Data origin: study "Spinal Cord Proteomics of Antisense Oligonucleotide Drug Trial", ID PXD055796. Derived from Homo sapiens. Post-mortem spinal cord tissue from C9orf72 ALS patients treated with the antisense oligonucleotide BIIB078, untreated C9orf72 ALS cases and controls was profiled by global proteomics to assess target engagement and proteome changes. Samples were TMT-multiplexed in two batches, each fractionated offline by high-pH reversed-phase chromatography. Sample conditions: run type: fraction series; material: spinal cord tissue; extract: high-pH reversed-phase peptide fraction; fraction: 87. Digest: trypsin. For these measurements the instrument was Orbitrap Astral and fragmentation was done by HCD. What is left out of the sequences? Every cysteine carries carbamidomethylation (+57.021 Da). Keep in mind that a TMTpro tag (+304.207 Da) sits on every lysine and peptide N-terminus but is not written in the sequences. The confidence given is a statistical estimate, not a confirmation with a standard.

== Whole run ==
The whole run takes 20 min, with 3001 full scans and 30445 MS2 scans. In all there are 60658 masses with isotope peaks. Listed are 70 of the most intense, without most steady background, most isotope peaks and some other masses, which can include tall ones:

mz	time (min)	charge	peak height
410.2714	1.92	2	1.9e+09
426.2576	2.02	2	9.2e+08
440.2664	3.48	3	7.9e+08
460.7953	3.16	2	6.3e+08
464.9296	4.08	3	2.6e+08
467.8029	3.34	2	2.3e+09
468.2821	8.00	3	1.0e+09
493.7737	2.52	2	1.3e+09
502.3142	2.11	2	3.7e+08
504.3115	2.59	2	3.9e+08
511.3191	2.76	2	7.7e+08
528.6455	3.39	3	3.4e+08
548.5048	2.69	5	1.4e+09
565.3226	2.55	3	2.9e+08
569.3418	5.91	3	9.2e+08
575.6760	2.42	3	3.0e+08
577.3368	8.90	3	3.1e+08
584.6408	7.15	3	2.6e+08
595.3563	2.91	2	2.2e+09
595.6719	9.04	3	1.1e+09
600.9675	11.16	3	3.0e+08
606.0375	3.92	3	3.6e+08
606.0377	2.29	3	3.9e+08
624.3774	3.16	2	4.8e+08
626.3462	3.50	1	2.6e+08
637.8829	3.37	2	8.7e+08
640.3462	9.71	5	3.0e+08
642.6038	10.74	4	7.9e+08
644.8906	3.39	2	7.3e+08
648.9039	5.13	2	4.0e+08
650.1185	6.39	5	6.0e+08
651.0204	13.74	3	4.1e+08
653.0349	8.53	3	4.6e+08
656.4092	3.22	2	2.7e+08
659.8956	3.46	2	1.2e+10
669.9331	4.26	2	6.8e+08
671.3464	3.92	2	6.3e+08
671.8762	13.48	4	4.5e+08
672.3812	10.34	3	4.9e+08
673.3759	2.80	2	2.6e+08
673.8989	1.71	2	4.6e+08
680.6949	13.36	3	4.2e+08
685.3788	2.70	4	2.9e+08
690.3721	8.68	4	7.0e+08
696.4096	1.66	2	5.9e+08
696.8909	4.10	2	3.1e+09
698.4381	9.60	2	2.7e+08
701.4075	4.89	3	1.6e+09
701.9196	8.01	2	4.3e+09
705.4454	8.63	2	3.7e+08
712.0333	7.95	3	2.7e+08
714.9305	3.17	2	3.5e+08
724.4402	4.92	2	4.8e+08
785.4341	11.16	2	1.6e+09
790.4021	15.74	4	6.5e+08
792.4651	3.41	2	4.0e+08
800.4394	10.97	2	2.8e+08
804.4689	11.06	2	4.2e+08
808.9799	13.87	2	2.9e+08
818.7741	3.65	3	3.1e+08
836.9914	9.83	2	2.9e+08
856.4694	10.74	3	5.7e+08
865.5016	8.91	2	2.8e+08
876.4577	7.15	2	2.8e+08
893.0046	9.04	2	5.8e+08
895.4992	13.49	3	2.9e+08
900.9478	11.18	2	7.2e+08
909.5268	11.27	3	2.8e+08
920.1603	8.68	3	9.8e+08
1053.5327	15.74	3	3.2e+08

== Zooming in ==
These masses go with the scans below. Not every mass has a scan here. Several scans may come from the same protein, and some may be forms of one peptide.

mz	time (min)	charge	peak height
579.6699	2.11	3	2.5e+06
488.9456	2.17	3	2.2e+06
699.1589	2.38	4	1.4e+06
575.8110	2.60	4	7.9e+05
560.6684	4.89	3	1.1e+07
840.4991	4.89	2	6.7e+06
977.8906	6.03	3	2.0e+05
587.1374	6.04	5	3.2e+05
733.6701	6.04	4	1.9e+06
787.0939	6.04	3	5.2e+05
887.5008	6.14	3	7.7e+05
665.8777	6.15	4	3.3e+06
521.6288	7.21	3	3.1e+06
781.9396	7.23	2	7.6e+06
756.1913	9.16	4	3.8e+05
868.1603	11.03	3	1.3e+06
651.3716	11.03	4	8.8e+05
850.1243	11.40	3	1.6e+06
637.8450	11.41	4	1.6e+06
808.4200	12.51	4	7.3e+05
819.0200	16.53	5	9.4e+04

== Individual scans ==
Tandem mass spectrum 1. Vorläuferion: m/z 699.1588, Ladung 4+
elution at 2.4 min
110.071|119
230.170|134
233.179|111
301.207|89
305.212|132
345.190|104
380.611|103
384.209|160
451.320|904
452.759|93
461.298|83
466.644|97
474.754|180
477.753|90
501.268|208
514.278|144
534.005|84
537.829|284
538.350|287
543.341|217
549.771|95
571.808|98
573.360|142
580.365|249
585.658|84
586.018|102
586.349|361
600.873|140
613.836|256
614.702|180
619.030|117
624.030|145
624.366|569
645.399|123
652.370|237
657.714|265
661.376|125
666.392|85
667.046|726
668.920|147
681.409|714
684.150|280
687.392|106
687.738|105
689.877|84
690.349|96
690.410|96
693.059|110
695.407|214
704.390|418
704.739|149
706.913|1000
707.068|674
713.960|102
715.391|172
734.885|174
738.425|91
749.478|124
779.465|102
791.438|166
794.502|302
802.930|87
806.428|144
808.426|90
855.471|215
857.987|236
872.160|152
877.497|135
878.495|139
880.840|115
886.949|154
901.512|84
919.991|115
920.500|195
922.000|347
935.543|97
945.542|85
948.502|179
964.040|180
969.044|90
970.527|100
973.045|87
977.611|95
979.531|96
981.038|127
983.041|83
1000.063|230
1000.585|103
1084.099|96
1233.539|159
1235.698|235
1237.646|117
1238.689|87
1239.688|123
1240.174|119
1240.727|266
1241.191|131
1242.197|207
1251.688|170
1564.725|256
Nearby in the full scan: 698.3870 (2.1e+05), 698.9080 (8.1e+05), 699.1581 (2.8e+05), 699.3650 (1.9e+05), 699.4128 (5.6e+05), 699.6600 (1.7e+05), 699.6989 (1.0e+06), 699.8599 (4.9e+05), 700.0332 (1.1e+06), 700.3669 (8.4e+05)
Assigned peaks: 451.32 y1; 580.37 y2; 681.41 y3; 794.50 y4; 713.96 b4 2+; 749.48 b5 2+; 586.02 b7 3+; 935.54 b8 2+; 624.03 b8 3+; 1000.06 b9 2+; 667.05 b9 3+; 704.74 b10 3+; 738.43 b11 3+; 690.41 internal KQE; 305.21 whole tag; 586.35 b7 3+ isotope; 624.37 b8 3+ isotope
Likeliest peptide: KKQEAEENEITEK via the M+1 peak [confident, 99%]
From: Ubiquitin carboxyl-terminal hydrolase 8 (USP8, P40818)

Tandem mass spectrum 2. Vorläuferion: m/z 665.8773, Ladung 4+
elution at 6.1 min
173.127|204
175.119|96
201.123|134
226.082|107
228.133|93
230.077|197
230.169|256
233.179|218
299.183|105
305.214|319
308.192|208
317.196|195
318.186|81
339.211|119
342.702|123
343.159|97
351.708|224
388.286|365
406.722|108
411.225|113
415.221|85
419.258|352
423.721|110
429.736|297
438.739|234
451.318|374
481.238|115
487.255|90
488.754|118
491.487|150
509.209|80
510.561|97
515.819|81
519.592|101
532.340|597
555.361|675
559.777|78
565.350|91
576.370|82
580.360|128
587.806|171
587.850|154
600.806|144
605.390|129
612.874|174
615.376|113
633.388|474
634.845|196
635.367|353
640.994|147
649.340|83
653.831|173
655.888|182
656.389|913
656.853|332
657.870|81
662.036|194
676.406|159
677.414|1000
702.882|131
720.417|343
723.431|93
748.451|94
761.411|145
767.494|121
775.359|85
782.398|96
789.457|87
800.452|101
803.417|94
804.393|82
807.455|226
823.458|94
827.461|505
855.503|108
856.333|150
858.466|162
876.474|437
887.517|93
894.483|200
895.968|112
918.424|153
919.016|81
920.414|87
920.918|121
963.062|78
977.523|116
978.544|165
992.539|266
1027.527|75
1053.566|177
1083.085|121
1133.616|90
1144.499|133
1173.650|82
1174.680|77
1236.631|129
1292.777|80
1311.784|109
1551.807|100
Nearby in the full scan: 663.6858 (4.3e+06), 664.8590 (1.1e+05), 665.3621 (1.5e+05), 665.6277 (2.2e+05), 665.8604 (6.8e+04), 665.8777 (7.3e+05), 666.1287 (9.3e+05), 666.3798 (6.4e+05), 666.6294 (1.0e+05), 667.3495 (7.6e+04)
Assigned peaks: 451.32 y1; 580.36 y2; 677.41 y3; 339.21 y3 2+; 555.36 y4 2+; 612.87 y5 2+; 1311.78 y6; 656.39 y6 2+; 827.46 y9 2+; 419.26 b1; 532.34 b2; 633.39 b3; 720.42 b4; 807.46 b5; 894.48 b6; 1236.63 b9; 992.54 b13 2+; 919.02 y11-NH3 2+; 615.38 b3-H2O; 876.47 b6-H2O; 605.39 a3; 173.13 internal SL-CO; 201.12 internal SL; 228.13 internal LN; 230.08 internal ND; 343.16 internal LND; 635.37 internal SDK; 748.45 internal ISDK; 305.21 whole tag
Likeliest peptide: NLTSSSLNDISDKPEK [confident, 99%]
From: Electrogenic sodium bicarbonate cotransporter 1 (SLC4A4, Q9Y6R1)

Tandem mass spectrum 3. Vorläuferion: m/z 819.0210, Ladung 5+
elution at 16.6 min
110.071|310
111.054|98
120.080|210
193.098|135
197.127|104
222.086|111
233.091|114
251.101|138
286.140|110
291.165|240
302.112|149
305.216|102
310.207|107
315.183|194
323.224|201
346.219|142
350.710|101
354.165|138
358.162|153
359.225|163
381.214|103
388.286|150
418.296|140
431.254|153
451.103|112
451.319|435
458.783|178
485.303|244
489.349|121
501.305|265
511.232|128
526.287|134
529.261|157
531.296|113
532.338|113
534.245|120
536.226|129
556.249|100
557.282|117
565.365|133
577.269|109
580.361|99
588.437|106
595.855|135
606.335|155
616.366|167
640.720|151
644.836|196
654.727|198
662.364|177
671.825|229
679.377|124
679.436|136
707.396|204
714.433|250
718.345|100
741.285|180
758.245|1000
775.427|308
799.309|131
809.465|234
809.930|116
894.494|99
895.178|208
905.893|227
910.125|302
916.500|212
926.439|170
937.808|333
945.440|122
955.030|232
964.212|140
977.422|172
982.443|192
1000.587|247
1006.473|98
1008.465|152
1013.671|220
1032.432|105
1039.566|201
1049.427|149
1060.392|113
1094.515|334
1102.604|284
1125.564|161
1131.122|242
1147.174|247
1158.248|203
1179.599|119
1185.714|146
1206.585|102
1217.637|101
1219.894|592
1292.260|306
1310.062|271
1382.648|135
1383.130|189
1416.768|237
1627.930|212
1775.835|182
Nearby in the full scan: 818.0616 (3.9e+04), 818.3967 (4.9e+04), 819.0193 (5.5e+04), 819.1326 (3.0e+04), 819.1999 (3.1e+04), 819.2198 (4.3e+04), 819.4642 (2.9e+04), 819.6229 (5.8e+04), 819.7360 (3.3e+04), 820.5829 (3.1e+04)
Assigned peaks: 451.32 y1; 565.37 y2; 1102.60 y16 2+; 418.30 b1; 532.34 b2; 775.43 b4; 606.34 y8-H2O 2+; 916.50 y13-NH3 2+; 110.07 Imm-H; 120.08 Imm-F; 305.22 whole tag
Likeliest peptide: INDQFAGYSQQDSQELLLFLMDGLHEDLNK via the M+1 peak [possible, 60%]; else other [possible, 40%]
From: Ubiquitin carboxyl-terminal hydrolase 8 (USP8, P40818), if the peptide is right

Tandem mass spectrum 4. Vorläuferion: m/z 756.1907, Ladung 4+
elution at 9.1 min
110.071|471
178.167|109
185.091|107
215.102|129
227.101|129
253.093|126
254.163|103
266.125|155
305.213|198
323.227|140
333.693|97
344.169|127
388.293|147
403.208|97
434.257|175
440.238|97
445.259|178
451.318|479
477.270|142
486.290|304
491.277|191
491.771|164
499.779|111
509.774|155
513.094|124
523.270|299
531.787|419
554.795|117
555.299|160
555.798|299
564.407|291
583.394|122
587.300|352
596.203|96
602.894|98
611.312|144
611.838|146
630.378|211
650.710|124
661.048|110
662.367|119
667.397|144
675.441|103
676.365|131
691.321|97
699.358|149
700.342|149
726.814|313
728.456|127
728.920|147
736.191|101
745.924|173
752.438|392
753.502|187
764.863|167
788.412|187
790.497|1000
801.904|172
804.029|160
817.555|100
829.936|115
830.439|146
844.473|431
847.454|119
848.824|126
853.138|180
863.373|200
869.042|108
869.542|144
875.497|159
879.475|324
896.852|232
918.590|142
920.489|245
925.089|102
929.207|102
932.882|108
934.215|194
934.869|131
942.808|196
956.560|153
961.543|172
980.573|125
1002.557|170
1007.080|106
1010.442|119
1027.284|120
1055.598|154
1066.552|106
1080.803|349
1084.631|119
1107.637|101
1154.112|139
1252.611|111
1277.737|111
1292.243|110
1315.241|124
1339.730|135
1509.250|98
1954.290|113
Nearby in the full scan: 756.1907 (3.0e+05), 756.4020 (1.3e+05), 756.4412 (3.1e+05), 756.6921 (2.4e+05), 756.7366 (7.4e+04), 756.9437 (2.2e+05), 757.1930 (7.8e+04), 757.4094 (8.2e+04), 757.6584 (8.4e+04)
Assigned peaks: 451.32 y1; 564.41 y2; 790.50 y4; 753.50 y8 2+; 804.03 y9 2+; 925.09 y11 2+; 434.26 b1; 523.27 b6 2+; 587.30 b7 2+; 675.44 y3-H2O; 602.89 y5-H2O 2+; 630.38 b3-CH4SO; 676.37 b3-H2O; 844.47 b5-CH4SO; 699.36 b9-H2O 2+; 1107.64 b14-H2O 2+; 110.07 Imm-H; 305.21 whole tag
Likeliest peptide: EM[Oxidation]IVDHQIETGLLKPELK [probable, 90%]
From: Electrogenic sodium bicarbonate cotransporter 1 (SLC4A4, Q9Y6R1)

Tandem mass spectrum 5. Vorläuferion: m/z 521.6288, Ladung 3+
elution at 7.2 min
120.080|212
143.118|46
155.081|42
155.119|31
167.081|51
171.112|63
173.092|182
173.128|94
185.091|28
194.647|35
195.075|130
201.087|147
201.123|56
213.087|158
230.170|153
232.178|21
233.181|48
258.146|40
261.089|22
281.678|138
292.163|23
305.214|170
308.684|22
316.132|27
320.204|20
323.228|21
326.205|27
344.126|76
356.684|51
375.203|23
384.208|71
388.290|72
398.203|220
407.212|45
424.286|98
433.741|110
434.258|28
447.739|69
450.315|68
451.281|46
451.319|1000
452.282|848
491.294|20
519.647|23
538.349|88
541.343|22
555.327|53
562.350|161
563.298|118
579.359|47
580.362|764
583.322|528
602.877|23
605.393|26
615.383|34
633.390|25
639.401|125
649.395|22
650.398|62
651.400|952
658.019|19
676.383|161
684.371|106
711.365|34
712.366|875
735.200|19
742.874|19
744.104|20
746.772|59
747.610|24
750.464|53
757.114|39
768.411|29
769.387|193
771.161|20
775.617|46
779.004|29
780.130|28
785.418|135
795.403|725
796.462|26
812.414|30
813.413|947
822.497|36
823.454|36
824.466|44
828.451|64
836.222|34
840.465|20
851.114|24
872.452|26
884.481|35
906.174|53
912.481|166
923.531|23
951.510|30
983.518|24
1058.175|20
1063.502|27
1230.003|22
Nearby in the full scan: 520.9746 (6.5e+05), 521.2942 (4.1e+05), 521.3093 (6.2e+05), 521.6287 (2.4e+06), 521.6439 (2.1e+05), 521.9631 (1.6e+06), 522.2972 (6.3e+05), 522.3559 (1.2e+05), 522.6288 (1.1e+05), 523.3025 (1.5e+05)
Assigned peaks: 451.32 y1; 580.36 y2; 651.40 y3; 326.21 y3 2+; 750.46 y4; 452.28 b1; 583.32 b2; 712.37 b3; 813.41 b4; 912.48 b5; 983.52 b6; 562.35 y2-H2O; 281.68 y2-H2O 2+; 633.39 y3-H2O; 795.40 b4-H2O; 424.29 a1; 555.33 a2; 684.37 a3; 785.42 a4; 884.48 a5; 143.12 internal VA-CO; 171.11 internal VA; 173.09 internal AE-CO; 173.13 internal TV-CO; 201.09 internal AE; 201.12 internal TV; 261.09 internal ME; 120.08 Imm-F; 305.21 whole tag
Likeliest peptide: FMETVAEK [confident, 99%]
From: Clusterin (CLU, P10909)

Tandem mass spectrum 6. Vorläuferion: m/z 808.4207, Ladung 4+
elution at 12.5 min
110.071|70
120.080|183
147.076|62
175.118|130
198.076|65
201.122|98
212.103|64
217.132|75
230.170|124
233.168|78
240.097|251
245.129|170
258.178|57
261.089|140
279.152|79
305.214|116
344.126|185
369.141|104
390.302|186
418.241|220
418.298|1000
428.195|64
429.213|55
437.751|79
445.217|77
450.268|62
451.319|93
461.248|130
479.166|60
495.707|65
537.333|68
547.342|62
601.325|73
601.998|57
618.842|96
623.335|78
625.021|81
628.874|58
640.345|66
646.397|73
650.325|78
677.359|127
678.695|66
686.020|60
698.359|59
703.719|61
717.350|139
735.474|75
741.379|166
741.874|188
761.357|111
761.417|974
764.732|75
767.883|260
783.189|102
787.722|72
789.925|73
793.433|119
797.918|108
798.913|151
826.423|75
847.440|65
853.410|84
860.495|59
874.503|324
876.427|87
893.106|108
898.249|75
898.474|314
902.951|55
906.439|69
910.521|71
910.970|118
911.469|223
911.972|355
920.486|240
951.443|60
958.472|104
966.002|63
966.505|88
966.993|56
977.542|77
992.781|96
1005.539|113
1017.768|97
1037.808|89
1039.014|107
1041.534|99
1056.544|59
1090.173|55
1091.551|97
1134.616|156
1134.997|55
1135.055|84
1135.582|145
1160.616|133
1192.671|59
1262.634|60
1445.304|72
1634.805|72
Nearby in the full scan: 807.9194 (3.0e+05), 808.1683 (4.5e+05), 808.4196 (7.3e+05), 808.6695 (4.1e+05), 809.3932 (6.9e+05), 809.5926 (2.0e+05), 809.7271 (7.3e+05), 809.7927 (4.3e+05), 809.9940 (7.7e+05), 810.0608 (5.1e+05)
Assigned peaks: 175.12 y1; 418.30 b1; 646.40 b3; 761.42 b4; 874.50 b5; 1005.54 b6; 1262.63 b8; 1634.81 b11; 910.97 y13-NH3 2+; 390.30 a1; 977.54 a6; 344.13 internal PMD; 120.08 Imm-F; 305.21 whole tag; 911.47 y13-NH3 2+ isotope; 911.97 y13-NH3 2+ 2nd isotope
Likeliest peptide: IPMDIMEQQPFLSDSKPSDRER via the M+3 peak [possible, 45%]; else IPMDIMEQQ[Deamidated]PFLSDSKPSDRER via the M+2 peak [unlikely, 25%]; else IPMDIMEQ[Deamidated]QPFLSDSKPSDRER via the M+2 peak [unlikely, 10%]; else other [unlikely, 20%]
The extra dalton could be deamidation or an isotope peak.
From: Electrogenic sodium bicarbonate cotransporter 1 (SLC4A4, Q9Y6R1), if the peptide is right

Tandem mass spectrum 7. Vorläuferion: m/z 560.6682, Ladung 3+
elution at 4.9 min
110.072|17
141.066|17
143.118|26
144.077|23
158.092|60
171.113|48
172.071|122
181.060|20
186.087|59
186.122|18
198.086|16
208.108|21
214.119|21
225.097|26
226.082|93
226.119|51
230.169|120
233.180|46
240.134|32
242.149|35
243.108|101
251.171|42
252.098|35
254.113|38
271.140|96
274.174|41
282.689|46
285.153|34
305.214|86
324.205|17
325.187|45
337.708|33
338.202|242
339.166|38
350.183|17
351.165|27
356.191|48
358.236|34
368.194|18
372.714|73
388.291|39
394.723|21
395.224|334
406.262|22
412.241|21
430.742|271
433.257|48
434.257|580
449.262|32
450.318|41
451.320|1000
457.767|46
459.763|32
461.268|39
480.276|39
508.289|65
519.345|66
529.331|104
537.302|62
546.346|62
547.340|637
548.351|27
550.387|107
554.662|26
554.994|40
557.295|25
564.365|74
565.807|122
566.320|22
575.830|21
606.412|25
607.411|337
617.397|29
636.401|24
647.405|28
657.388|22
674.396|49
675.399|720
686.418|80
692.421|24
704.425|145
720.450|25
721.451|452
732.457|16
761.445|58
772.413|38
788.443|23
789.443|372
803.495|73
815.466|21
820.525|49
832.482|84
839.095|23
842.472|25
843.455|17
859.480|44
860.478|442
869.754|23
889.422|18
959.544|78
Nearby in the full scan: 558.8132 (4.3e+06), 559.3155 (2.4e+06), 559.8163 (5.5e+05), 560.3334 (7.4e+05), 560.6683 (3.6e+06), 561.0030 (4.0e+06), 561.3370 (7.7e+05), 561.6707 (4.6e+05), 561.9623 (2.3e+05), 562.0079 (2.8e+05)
Assigned peaks: 451.32 y1; 550.39 y2; 607.41 y3; 721.45 y4; 820.53 y5; 434.26 b1; 547.34 b2; 675.40 b3; 789.44 b4; 860.48 b5; 959.54 b6; 704.43 y4-NH3; 803.50 y5-NH3; 529.33 b2-H2O; 657.39 b3-H2O; 772.41 b4-NH3; 842.47 b5-H2O; 843.46 b5-NH3; 406.26 a1; 519.35 a2; 647.41 a3; 761.45 a4; 832.48 a5; 554.66 precursor-H2O 3+; 554.99 precursor-NH3 3+; 143.12 internal AV-CO; 144.08 internal NG-CO; 158.09 internal NA-CO; 171.11 internal AV; 172.07 internal NG; 186.09 internal NA; 186.12 internal VN-CO; 214.12 internal VN; 242.15 internal IQ; 243.11 internal QN; 271.14 internal VNG; 285.15 internal NAV; 356.19 internal IQN; 305.21 whole tag
Likeliest peptide: EIQNAVNGVK [confident, 99%]
From: Clusterin (CLU, P10909)

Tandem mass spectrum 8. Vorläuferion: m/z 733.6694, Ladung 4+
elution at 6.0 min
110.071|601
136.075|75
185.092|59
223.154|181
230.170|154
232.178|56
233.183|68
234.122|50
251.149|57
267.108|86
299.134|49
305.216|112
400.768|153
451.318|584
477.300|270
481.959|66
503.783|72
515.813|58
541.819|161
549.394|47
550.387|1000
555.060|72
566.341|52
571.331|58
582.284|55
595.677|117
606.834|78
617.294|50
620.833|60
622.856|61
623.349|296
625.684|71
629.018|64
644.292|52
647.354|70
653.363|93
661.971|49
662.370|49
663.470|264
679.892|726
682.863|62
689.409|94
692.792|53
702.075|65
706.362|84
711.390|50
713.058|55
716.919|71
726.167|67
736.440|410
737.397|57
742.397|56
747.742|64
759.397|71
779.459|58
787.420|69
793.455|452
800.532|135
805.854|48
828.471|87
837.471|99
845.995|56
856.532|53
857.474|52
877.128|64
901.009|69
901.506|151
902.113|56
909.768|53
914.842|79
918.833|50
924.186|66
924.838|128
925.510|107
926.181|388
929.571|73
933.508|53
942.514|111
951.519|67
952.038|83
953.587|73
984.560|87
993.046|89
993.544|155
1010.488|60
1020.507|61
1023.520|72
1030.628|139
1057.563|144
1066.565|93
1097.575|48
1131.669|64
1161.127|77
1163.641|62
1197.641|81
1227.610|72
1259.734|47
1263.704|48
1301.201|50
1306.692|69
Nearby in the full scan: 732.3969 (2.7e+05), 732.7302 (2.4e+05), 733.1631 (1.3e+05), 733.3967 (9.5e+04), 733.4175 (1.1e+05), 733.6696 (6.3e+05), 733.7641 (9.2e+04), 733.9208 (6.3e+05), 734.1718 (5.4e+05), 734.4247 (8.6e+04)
Assigned peaks: 451.32 y1; 550.39 y2; 663.47 y3; 800.53 y4; 400.77 y4 2+; 929.57 y5; 1030.63 y6; 515.81 y6 2+; 1131.67 y7; 566.34 y7 2+; 1259.73 y8; 925.51 y13 2+; 1263.70 y16 2+; 953.59 b3; 477.30 b3 2+; 541.82 b4 2+; 623.35 b5 2+; 679.89 b6 2+; 736.44 b7 2+; 793.46 b8 2+; 901.01 b10 2+; 951.52 b11 2+; 1066.57 b13 2+; 942.51 b11-H2O 2+; 993.05 b12-H2O 2+; 993.54 b12-NH3 2+; 1057.56 b13-H2O 2+; 223.15 internal HI-CO; 251.15 internal HI; 267.11 internal EH; 110.07 Imm-H; 136.08 Imm-Y; 305.22 whole tag
Likeliest peptide: TKDEYLINSQTTEHIVK [confident, 99%]
From: Isoleucine--tRNA ligase, mitochondrial (IARS2, Q9NSE4)

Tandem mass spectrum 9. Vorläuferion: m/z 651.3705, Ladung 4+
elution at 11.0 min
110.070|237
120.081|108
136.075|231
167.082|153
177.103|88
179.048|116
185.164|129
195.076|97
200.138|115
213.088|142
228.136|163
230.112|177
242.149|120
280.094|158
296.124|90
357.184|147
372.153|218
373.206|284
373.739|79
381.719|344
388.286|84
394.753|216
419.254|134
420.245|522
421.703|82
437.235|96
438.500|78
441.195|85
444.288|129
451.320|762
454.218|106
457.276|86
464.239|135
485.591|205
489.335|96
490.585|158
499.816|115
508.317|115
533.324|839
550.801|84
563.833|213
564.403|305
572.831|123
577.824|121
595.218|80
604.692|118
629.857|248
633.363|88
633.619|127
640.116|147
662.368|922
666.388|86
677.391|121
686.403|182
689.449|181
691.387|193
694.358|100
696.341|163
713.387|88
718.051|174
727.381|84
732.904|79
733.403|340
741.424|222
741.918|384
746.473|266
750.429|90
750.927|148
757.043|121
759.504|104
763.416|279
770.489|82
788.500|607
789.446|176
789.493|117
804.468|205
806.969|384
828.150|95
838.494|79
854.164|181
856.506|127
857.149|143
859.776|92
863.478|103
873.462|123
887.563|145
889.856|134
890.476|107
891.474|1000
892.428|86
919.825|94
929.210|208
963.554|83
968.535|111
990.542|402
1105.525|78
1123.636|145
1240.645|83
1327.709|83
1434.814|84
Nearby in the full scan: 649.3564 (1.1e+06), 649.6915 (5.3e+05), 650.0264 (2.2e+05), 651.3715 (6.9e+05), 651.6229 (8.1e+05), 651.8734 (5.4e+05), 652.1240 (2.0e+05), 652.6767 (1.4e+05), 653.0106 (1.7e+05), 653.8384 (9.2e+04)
Assigned peaks: 451.32 y1; 564.40 y2; 788.50 y4; 394.75 y4 2+; 887.56 y5; 444.29 y5 2+; 508.32 y6 2+; 572.83 y7 2+; 629.86 y8 2+; 686.40 y9 2+; 750.43 y10 2+; 806.97 y11 2+; 856.51 y12 2+; 420.25 b1; 533.32 b2; 662.37 b3; 763.42 b4; 891.47 b5; 990.54 b6; 770.49 y4-H2O; 563.83 y7-H2O 2+; 677.39 y9-H2O 2+; 741.42 y10-H2O 2+; 741.92 y10-NH3 2+; 873.46 b5-H2O; 863.48 a5; 200.14 internal QV-CO; 228.14 internal QV; 230.11 internal TQ; 242.15 internal IQ; 372.15 internal NEQ; 110.07 Imm-H; 750.93 y10 2+ isotope
Likeliest peptide: DLETQVIQLNEQVHSLK [confident, 99%]
From: Microtubule-associated protein RP/EB family member 2 (MAPRE2, Q15555)

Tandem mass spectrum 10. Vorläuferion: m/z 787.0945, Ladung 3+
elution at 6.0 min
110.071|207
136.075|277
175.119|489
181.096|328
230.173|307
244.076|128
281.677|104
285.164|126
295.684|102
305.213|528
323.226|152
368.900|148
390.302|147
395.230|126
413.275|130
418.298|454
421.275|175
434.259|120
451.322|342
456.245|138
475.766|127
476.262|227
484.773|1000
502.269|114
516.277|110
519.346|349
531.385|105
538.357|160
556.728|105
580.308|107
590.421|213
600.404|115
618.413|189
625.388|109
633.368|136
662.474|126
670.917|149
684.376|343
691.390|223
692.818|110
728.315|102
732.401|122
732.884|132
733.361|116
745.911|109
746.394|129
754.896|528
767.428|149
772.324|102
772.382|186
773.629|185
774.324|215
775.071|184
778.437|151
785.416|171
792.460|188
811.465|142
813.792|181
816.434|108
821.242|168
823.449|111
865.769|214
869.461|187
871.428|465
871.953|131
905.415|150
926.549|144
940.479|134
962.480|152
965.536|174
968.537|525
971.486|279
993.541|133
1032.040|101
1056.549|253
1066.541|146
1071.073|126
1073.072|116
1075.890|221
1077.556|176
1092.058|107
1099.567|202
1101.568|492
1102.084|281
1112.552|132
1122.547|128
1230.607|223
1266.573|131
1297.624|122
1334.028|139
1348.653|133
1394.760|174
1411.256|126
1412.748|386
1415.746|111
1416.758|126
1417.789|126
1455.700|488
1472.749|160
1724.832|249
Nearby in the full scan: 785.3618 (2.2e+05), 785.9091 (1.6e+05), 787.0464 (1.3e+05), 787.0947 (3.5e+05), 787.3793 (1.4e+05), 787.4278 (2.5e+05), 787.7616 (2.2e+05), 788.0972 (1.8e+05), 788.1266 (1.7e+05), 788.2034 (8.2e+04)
Assigned peaks: 175.12 y1; 684.38 y8; 968.54 y10; 484.77 y10 2+; 772.38 y15 2+; 871.43 y17 2+; 971.49 y19 2+; 418.30 b1; 519.35 b2; 618.41 b3; 823.45 y9-NH3; 476.26 y10-NH3 2+; 1066.54 y11-NH3; 1455.70 y14-NH3; 1724.83 y17-NH3; 962.48 y19-H2O 2+; 600.40 b3-H2O; 390.30 a1; 590.42 a3; 136.08 Imm-Y; 305.21 whole tag
Likeliest peptide: LTVPTAPYEDQRPAGGGGLR [probable, 90%]
From: Phosphoglucomutase-like protein 5 (PGM5, Q15124)

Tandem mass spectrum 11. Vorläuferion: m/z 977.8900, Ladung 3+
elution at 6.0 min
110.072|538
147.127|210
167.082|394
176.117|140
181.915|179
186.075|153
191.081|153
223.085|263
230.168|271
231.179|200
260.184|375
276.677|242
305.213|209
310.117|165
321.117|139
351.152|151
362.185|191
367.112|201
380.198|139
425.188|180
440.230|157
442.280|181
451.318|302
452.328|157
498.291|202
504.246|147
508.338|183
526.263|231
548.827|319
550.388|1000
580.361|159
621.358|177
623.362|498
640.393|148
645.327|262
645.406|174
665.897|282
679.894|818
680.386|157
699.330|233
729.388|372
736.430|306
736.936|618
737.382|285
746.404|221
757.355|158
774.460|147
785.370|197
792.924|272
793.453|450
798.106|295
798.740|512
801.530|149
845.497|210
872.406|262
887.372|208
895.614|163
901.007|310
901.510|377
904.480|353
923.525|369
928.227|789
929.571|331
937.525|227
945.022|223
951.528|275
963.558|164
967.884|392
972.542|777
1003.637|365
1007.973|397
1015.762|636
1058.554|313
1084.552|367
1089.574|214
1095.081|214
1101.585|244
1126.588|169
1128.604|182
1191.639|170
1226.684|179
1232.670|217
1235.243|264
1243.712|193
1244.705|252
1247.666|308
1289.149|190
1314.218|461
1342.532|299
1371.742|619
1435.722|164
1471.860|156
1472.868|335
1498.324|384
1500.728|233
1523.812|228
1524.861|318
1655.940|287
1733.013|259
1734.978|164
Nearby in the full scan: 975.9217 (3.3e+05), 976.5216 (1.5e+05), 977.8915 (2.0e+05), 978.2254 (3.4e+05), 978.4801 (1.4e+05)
The same neutral mass as scan 8, in a different charge state and at about the same time. Shared peaks include that scan's b6 2+, b7 2+, b8 2+, b10 2+, b11 2+, y1, y2 and y5.
Assigned peaks: 451.32 y1; 550.39 y2; 929.57 y5; 623.36 b5 2+; 679.89 b6 2+; 1471.86 b7; 736.43 b7 2+; 793.45 b8 2+; 901.01 b10 2+; 951.53 b11 2+; 1191.64 b15 2+; 621.36 y8-H2O 2+; 1655.94 b9-NH3; 1126.59 b14-NH3 2+; 1232.67 b16-NH3 2+; 110.07 Imm-H; 305.21 whole tag; 901.51 b10 2+ isotope
Likeliest peptide: TKDEYLINSQTTEHIVK [confident, 99%]
From: Isoleucine--tRNA ligase, mitochondrial (IARS2, Q9NSE4)

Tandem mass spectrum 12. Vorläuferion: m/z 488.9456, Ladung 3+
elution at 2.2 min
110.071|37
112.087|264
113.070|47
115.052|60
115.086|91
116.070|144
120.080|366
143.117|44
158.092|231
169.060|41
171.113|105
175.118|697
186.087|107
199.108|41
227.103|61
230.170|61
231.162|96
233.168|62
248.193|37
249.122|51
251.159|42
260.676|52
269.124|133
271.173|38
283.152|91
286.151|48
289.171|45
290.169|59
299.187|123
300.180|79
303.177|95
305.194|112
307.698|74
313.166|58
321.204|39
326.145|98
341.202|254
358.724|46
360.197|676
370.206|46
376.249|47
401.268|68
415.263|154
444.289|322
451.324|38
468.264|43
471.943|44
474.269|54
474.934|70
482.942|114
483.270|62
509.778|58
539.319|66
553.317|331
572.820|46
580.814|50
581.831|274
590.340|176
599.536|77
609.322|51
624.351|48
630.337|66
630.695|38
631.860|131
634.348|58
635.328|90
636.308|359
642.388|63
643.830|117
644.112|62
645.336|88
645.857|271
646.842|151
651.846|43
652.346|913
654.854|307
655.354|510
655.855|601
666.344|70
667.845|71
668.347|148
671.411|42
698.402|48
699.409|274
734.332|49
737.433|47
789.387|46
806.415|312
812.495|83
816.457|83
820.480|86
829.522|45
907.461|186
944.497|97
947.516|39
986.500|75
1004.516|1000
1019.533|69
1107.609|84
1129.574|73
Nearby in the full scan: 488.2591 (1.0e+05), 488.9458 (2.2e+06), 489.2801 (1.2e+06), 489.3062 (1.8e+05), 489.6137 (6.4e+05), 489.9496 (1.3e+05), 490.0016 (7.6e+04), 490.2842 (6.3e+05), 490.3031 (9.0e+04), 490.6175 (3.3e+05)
Assigned peaks: 175.12 y1; 303.18 y2; 360.20 y3; 636.31 y5; 806.42 y7; 907.46 y8; 1004.52 y9; 231.16 b1 2+; 358.72 b4 2+; 829.52 b5; 415.26 b5 2+; 553.32 b7 2+; 581.83 b8 2+; 645.86 b9 2+; 158.09 y1-NH3; 286.15 y2-NH3; 789.39 y7-NH3; 986.50 y9-H2O; 271.17 b2-NH3 2+; 642.39 b3-NH3; 321.20 b3-H2O 2+; 699.41 b4-NH3; 812.50 b5-NH3; 572.82 b8-H2O 2+; 482.94 precursor-H2O 3+; 483.27 precursor-NH3 3+; 143.12 internal GL-CO; 171.11 internal GL; 186.09 internal GQ; 199.11 internal PT; 112.09 Imm-R-NH3; 120.08 Imm-F
Likeliest peptide: RPTGLFEGQR [confident, 99%]
From: Phosphoglucomutase-like protein 5 (PGM5, Q15124)

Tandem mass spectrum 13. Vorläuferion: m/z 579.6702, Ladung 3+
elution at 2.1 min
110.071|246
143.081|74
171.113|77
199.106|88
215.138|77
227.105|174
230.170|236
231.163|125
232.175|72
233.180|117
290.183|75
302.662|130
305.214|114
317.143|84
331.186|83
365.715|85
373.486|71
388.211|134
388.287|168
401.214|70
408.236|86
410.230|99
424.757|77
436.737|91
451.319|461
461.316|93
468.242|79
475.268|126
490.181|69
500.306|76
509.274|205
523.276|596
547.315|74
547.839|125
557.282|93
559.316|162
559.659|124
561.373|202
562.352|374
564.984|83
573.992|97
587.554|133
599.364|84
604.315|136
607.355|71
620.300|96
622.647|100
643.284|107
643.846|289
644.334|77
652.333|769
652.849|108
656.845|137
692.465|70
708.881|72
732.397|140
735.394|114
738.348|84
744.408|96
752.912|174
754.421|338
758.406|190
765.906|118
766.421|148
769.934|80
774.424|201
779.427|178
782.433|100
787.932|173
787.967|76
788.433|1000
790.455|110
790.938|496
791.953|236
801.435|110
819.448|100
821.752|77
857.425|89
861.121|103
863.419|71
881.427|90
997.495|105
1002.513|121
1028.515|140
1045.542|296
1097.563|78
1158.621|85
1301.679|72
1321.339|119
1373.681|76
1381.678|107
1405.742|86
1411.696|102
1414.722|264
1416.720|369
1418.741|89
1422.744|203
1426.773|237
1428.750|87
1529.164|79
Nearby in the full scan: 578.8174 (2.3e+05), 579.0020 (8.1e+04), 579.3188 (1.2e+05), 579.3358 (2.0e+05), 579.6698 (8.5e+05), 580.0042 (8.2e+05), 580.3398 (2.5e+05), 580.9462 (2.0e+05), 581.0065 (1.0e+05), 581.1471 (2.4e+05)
Assigned peaks: 451.32 y1; 692.47 y3; 461.32 b1; 231.16 b1 2+; 819.45 b4; 410.23 b4 2+; 1045.54 b6; 523.28 b6 2+; 1158.62 b7; 643.85 b8 2+; 561.37 y2-H2O; 562.35 y2-NH3; 604.32 b2-NH3; 302.66 b2-NH3 2+; 801.44 b4-H2O; 1028.52 b6-NH3; 573.99 precursor-NH3 3+; 305.21 whole tag
Likeliest peptide: RCPTPEIQK [probable, 95%]
From: Ubiquitin carboxyl-terminal hydrolase 8 (USP8, P40818)

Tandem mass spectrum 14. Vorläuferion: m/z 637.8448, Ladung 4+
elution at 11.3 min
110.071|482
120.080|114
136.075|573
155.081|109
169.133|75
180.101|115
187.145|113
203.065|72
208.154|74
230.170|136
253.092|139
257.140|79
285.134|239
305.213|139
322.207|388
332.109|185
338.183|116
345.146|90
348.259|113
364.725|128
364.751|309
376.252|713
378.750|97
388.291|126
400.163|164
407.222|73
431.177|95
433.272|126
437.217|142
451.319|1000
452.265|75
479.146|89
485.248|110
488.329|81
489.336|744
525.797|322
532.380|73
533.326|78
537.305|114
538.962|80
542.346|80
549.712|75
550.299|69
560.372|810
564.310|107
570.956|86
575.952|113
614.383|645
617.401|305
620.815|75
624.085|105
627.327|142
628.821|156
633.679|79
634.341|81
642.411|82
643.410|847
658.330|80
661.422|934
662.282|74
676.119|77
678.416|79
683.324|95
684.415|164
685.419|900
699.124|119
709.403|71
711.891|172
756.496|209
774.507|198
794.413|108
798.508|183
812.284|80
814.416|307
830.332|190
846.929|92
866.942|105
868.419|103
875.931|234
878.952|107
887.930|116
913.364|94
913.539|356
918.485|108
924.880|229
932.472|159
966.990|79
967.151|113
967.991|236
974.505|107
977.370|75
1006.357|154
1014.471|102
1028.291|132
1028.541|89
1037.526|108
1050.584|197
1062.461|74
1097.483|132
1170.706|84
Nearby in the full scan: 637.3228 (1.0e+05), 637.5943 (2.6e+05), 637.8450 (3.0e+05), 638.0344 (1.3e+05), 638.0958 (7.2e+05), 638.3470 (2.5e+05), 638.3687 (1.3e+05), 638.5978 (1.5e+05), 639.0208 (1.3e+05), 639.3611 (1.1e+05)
Assigned peaks: 451.32 y1; 614.38 y2; 685.42 y3; 798.51 y4; 913.54 y5; 1050.58 y6; 525.80 y6 2+; 814.42 y11 2+; 887.93 y12 2+; 376.25 b1; 489.34 b2; 560.37 b3; 661.42 b4; 774.51 b5; 875.93 b13 2+; 932.47 b14 2+; 967.99 b15 2+; 643.41 b4-H2O; 756.50 b5-H2O; 866.94 b13-H2O 2+; 348.26 a1; 532.38 a3; 203.07 internal SD; 253.09 internal HD; 257.14 internal FH-CO; 285.13 internal FH; 332.11 internal SDE; 400.16 internal FHD; 431.18 internal SDEV; 437.22 internal HDIA; 479.15 internal M[Oxidation]SDE; 110.07 Imm-H; 120.08 Imm-F; 136.08 Imm-Y; 305.21 whole tag
Likeliest peptide: AIATLM[Oxidation]SDEVFHDIAYK [confident, 99%]
From: Electrogenic sodium bicarbonate cotransporter 1 (SLC4A4, Q9Y6R1)

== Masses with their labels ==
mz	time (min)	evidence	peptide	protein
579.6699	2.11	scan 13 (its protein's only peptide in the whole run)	RCPTPEIQK	USP8 (rests on one peptide)
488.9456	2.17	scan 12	RPTGLFEGQR	PGM5
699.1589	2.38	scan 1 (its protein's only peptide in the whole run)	KKQEAEENEITEK via the M+1 peak	USP8 (rests on one peptide)
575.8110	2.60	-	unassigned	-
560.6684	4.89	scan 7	EIQNAVNGVK	CLU
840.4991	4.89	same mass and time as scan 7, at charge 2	EIQNAVNGVK	CLU
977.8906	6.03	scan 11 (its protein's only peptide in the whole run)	TKDEYLINSQTTEHIVK	IARS2 (rests on one peptide)
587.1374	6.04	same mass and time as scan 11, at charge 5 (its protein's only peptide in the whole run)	TKDEYLINSQTTEHIVK	IARS2 (rests on one peptide)
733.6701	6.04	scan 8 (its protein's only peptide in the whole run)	TKDEYLINSQTTEHIVK	IARS2 (rests on one peptide)
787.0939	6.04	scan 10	LTVPTAPYEDQRPAGGGGLR	PGM5
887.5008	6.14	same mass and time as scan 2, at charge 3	NLTSSSLNDISDKPEK	SLC4A4
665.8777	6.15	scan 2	NLTSSSLNDISDKPEK	SLC4A4
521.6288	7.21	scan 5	FMETVAEK	CLU
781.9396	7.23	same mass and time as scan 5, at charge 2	FMETVAEK	CLU
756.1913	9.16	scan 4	EM[Oxidation]IVDHQIETGLLKPELK	SLC4A4
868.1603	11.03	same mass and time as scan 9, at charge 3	DLETQVIQLNEQVHSLK	MAPRE2
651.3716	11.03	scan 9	DLETQVIQLNEQVHSLK	MAPRE2
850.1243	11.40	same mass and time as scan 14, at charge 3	AIATLM[Oxidation]SDEVFHDIAYK	SLC4A4
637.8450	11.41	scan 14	AIATLM[Oxidation]SDEVFHDIAYK	SLC4A4
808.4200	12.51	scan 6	IPMDIMEQQPFLSDSKPSDRER via the M+3 peak (only a guess)	SLC4A4, if the peptide is right
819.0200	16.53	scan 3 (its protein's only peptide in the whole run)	INDQFAGYSQQDSQELLLFLMDGLHEDLNK via the M+1 peak (uncertain)	USP8, if the peptide is right (rests on one peptide)

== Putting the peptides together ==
- Scans 1 and 13: 2 peptides of Ubiquitin carboxyl-terminal hydrolase 8 (USP8, P40818). These scans cover residues 505-517 and 574-582 of its 1118 residues. Scan 3 may belong here too.
- Scans 2, 4 and 14: 3 peptides of Electrogenic sodium bicarbonate cotransporter 1 (SLC4A4, Q9Y6R1). These scans cover residues 184-201, 252-267 and 343-359 of its 1079 residues. Scan 6 may belong here too.
- Scans 5 and 7: 2 peptides of Clusterin (CLU, P10909). These scans cover residues 45-54 and 430-437 of its 449 residues.
- Scans 10 and 12: 2 peptides of Phosphoglucomutase-like protein 5 (PGM5, Q15124). These scans cover residues 9-38 of its 567 residues.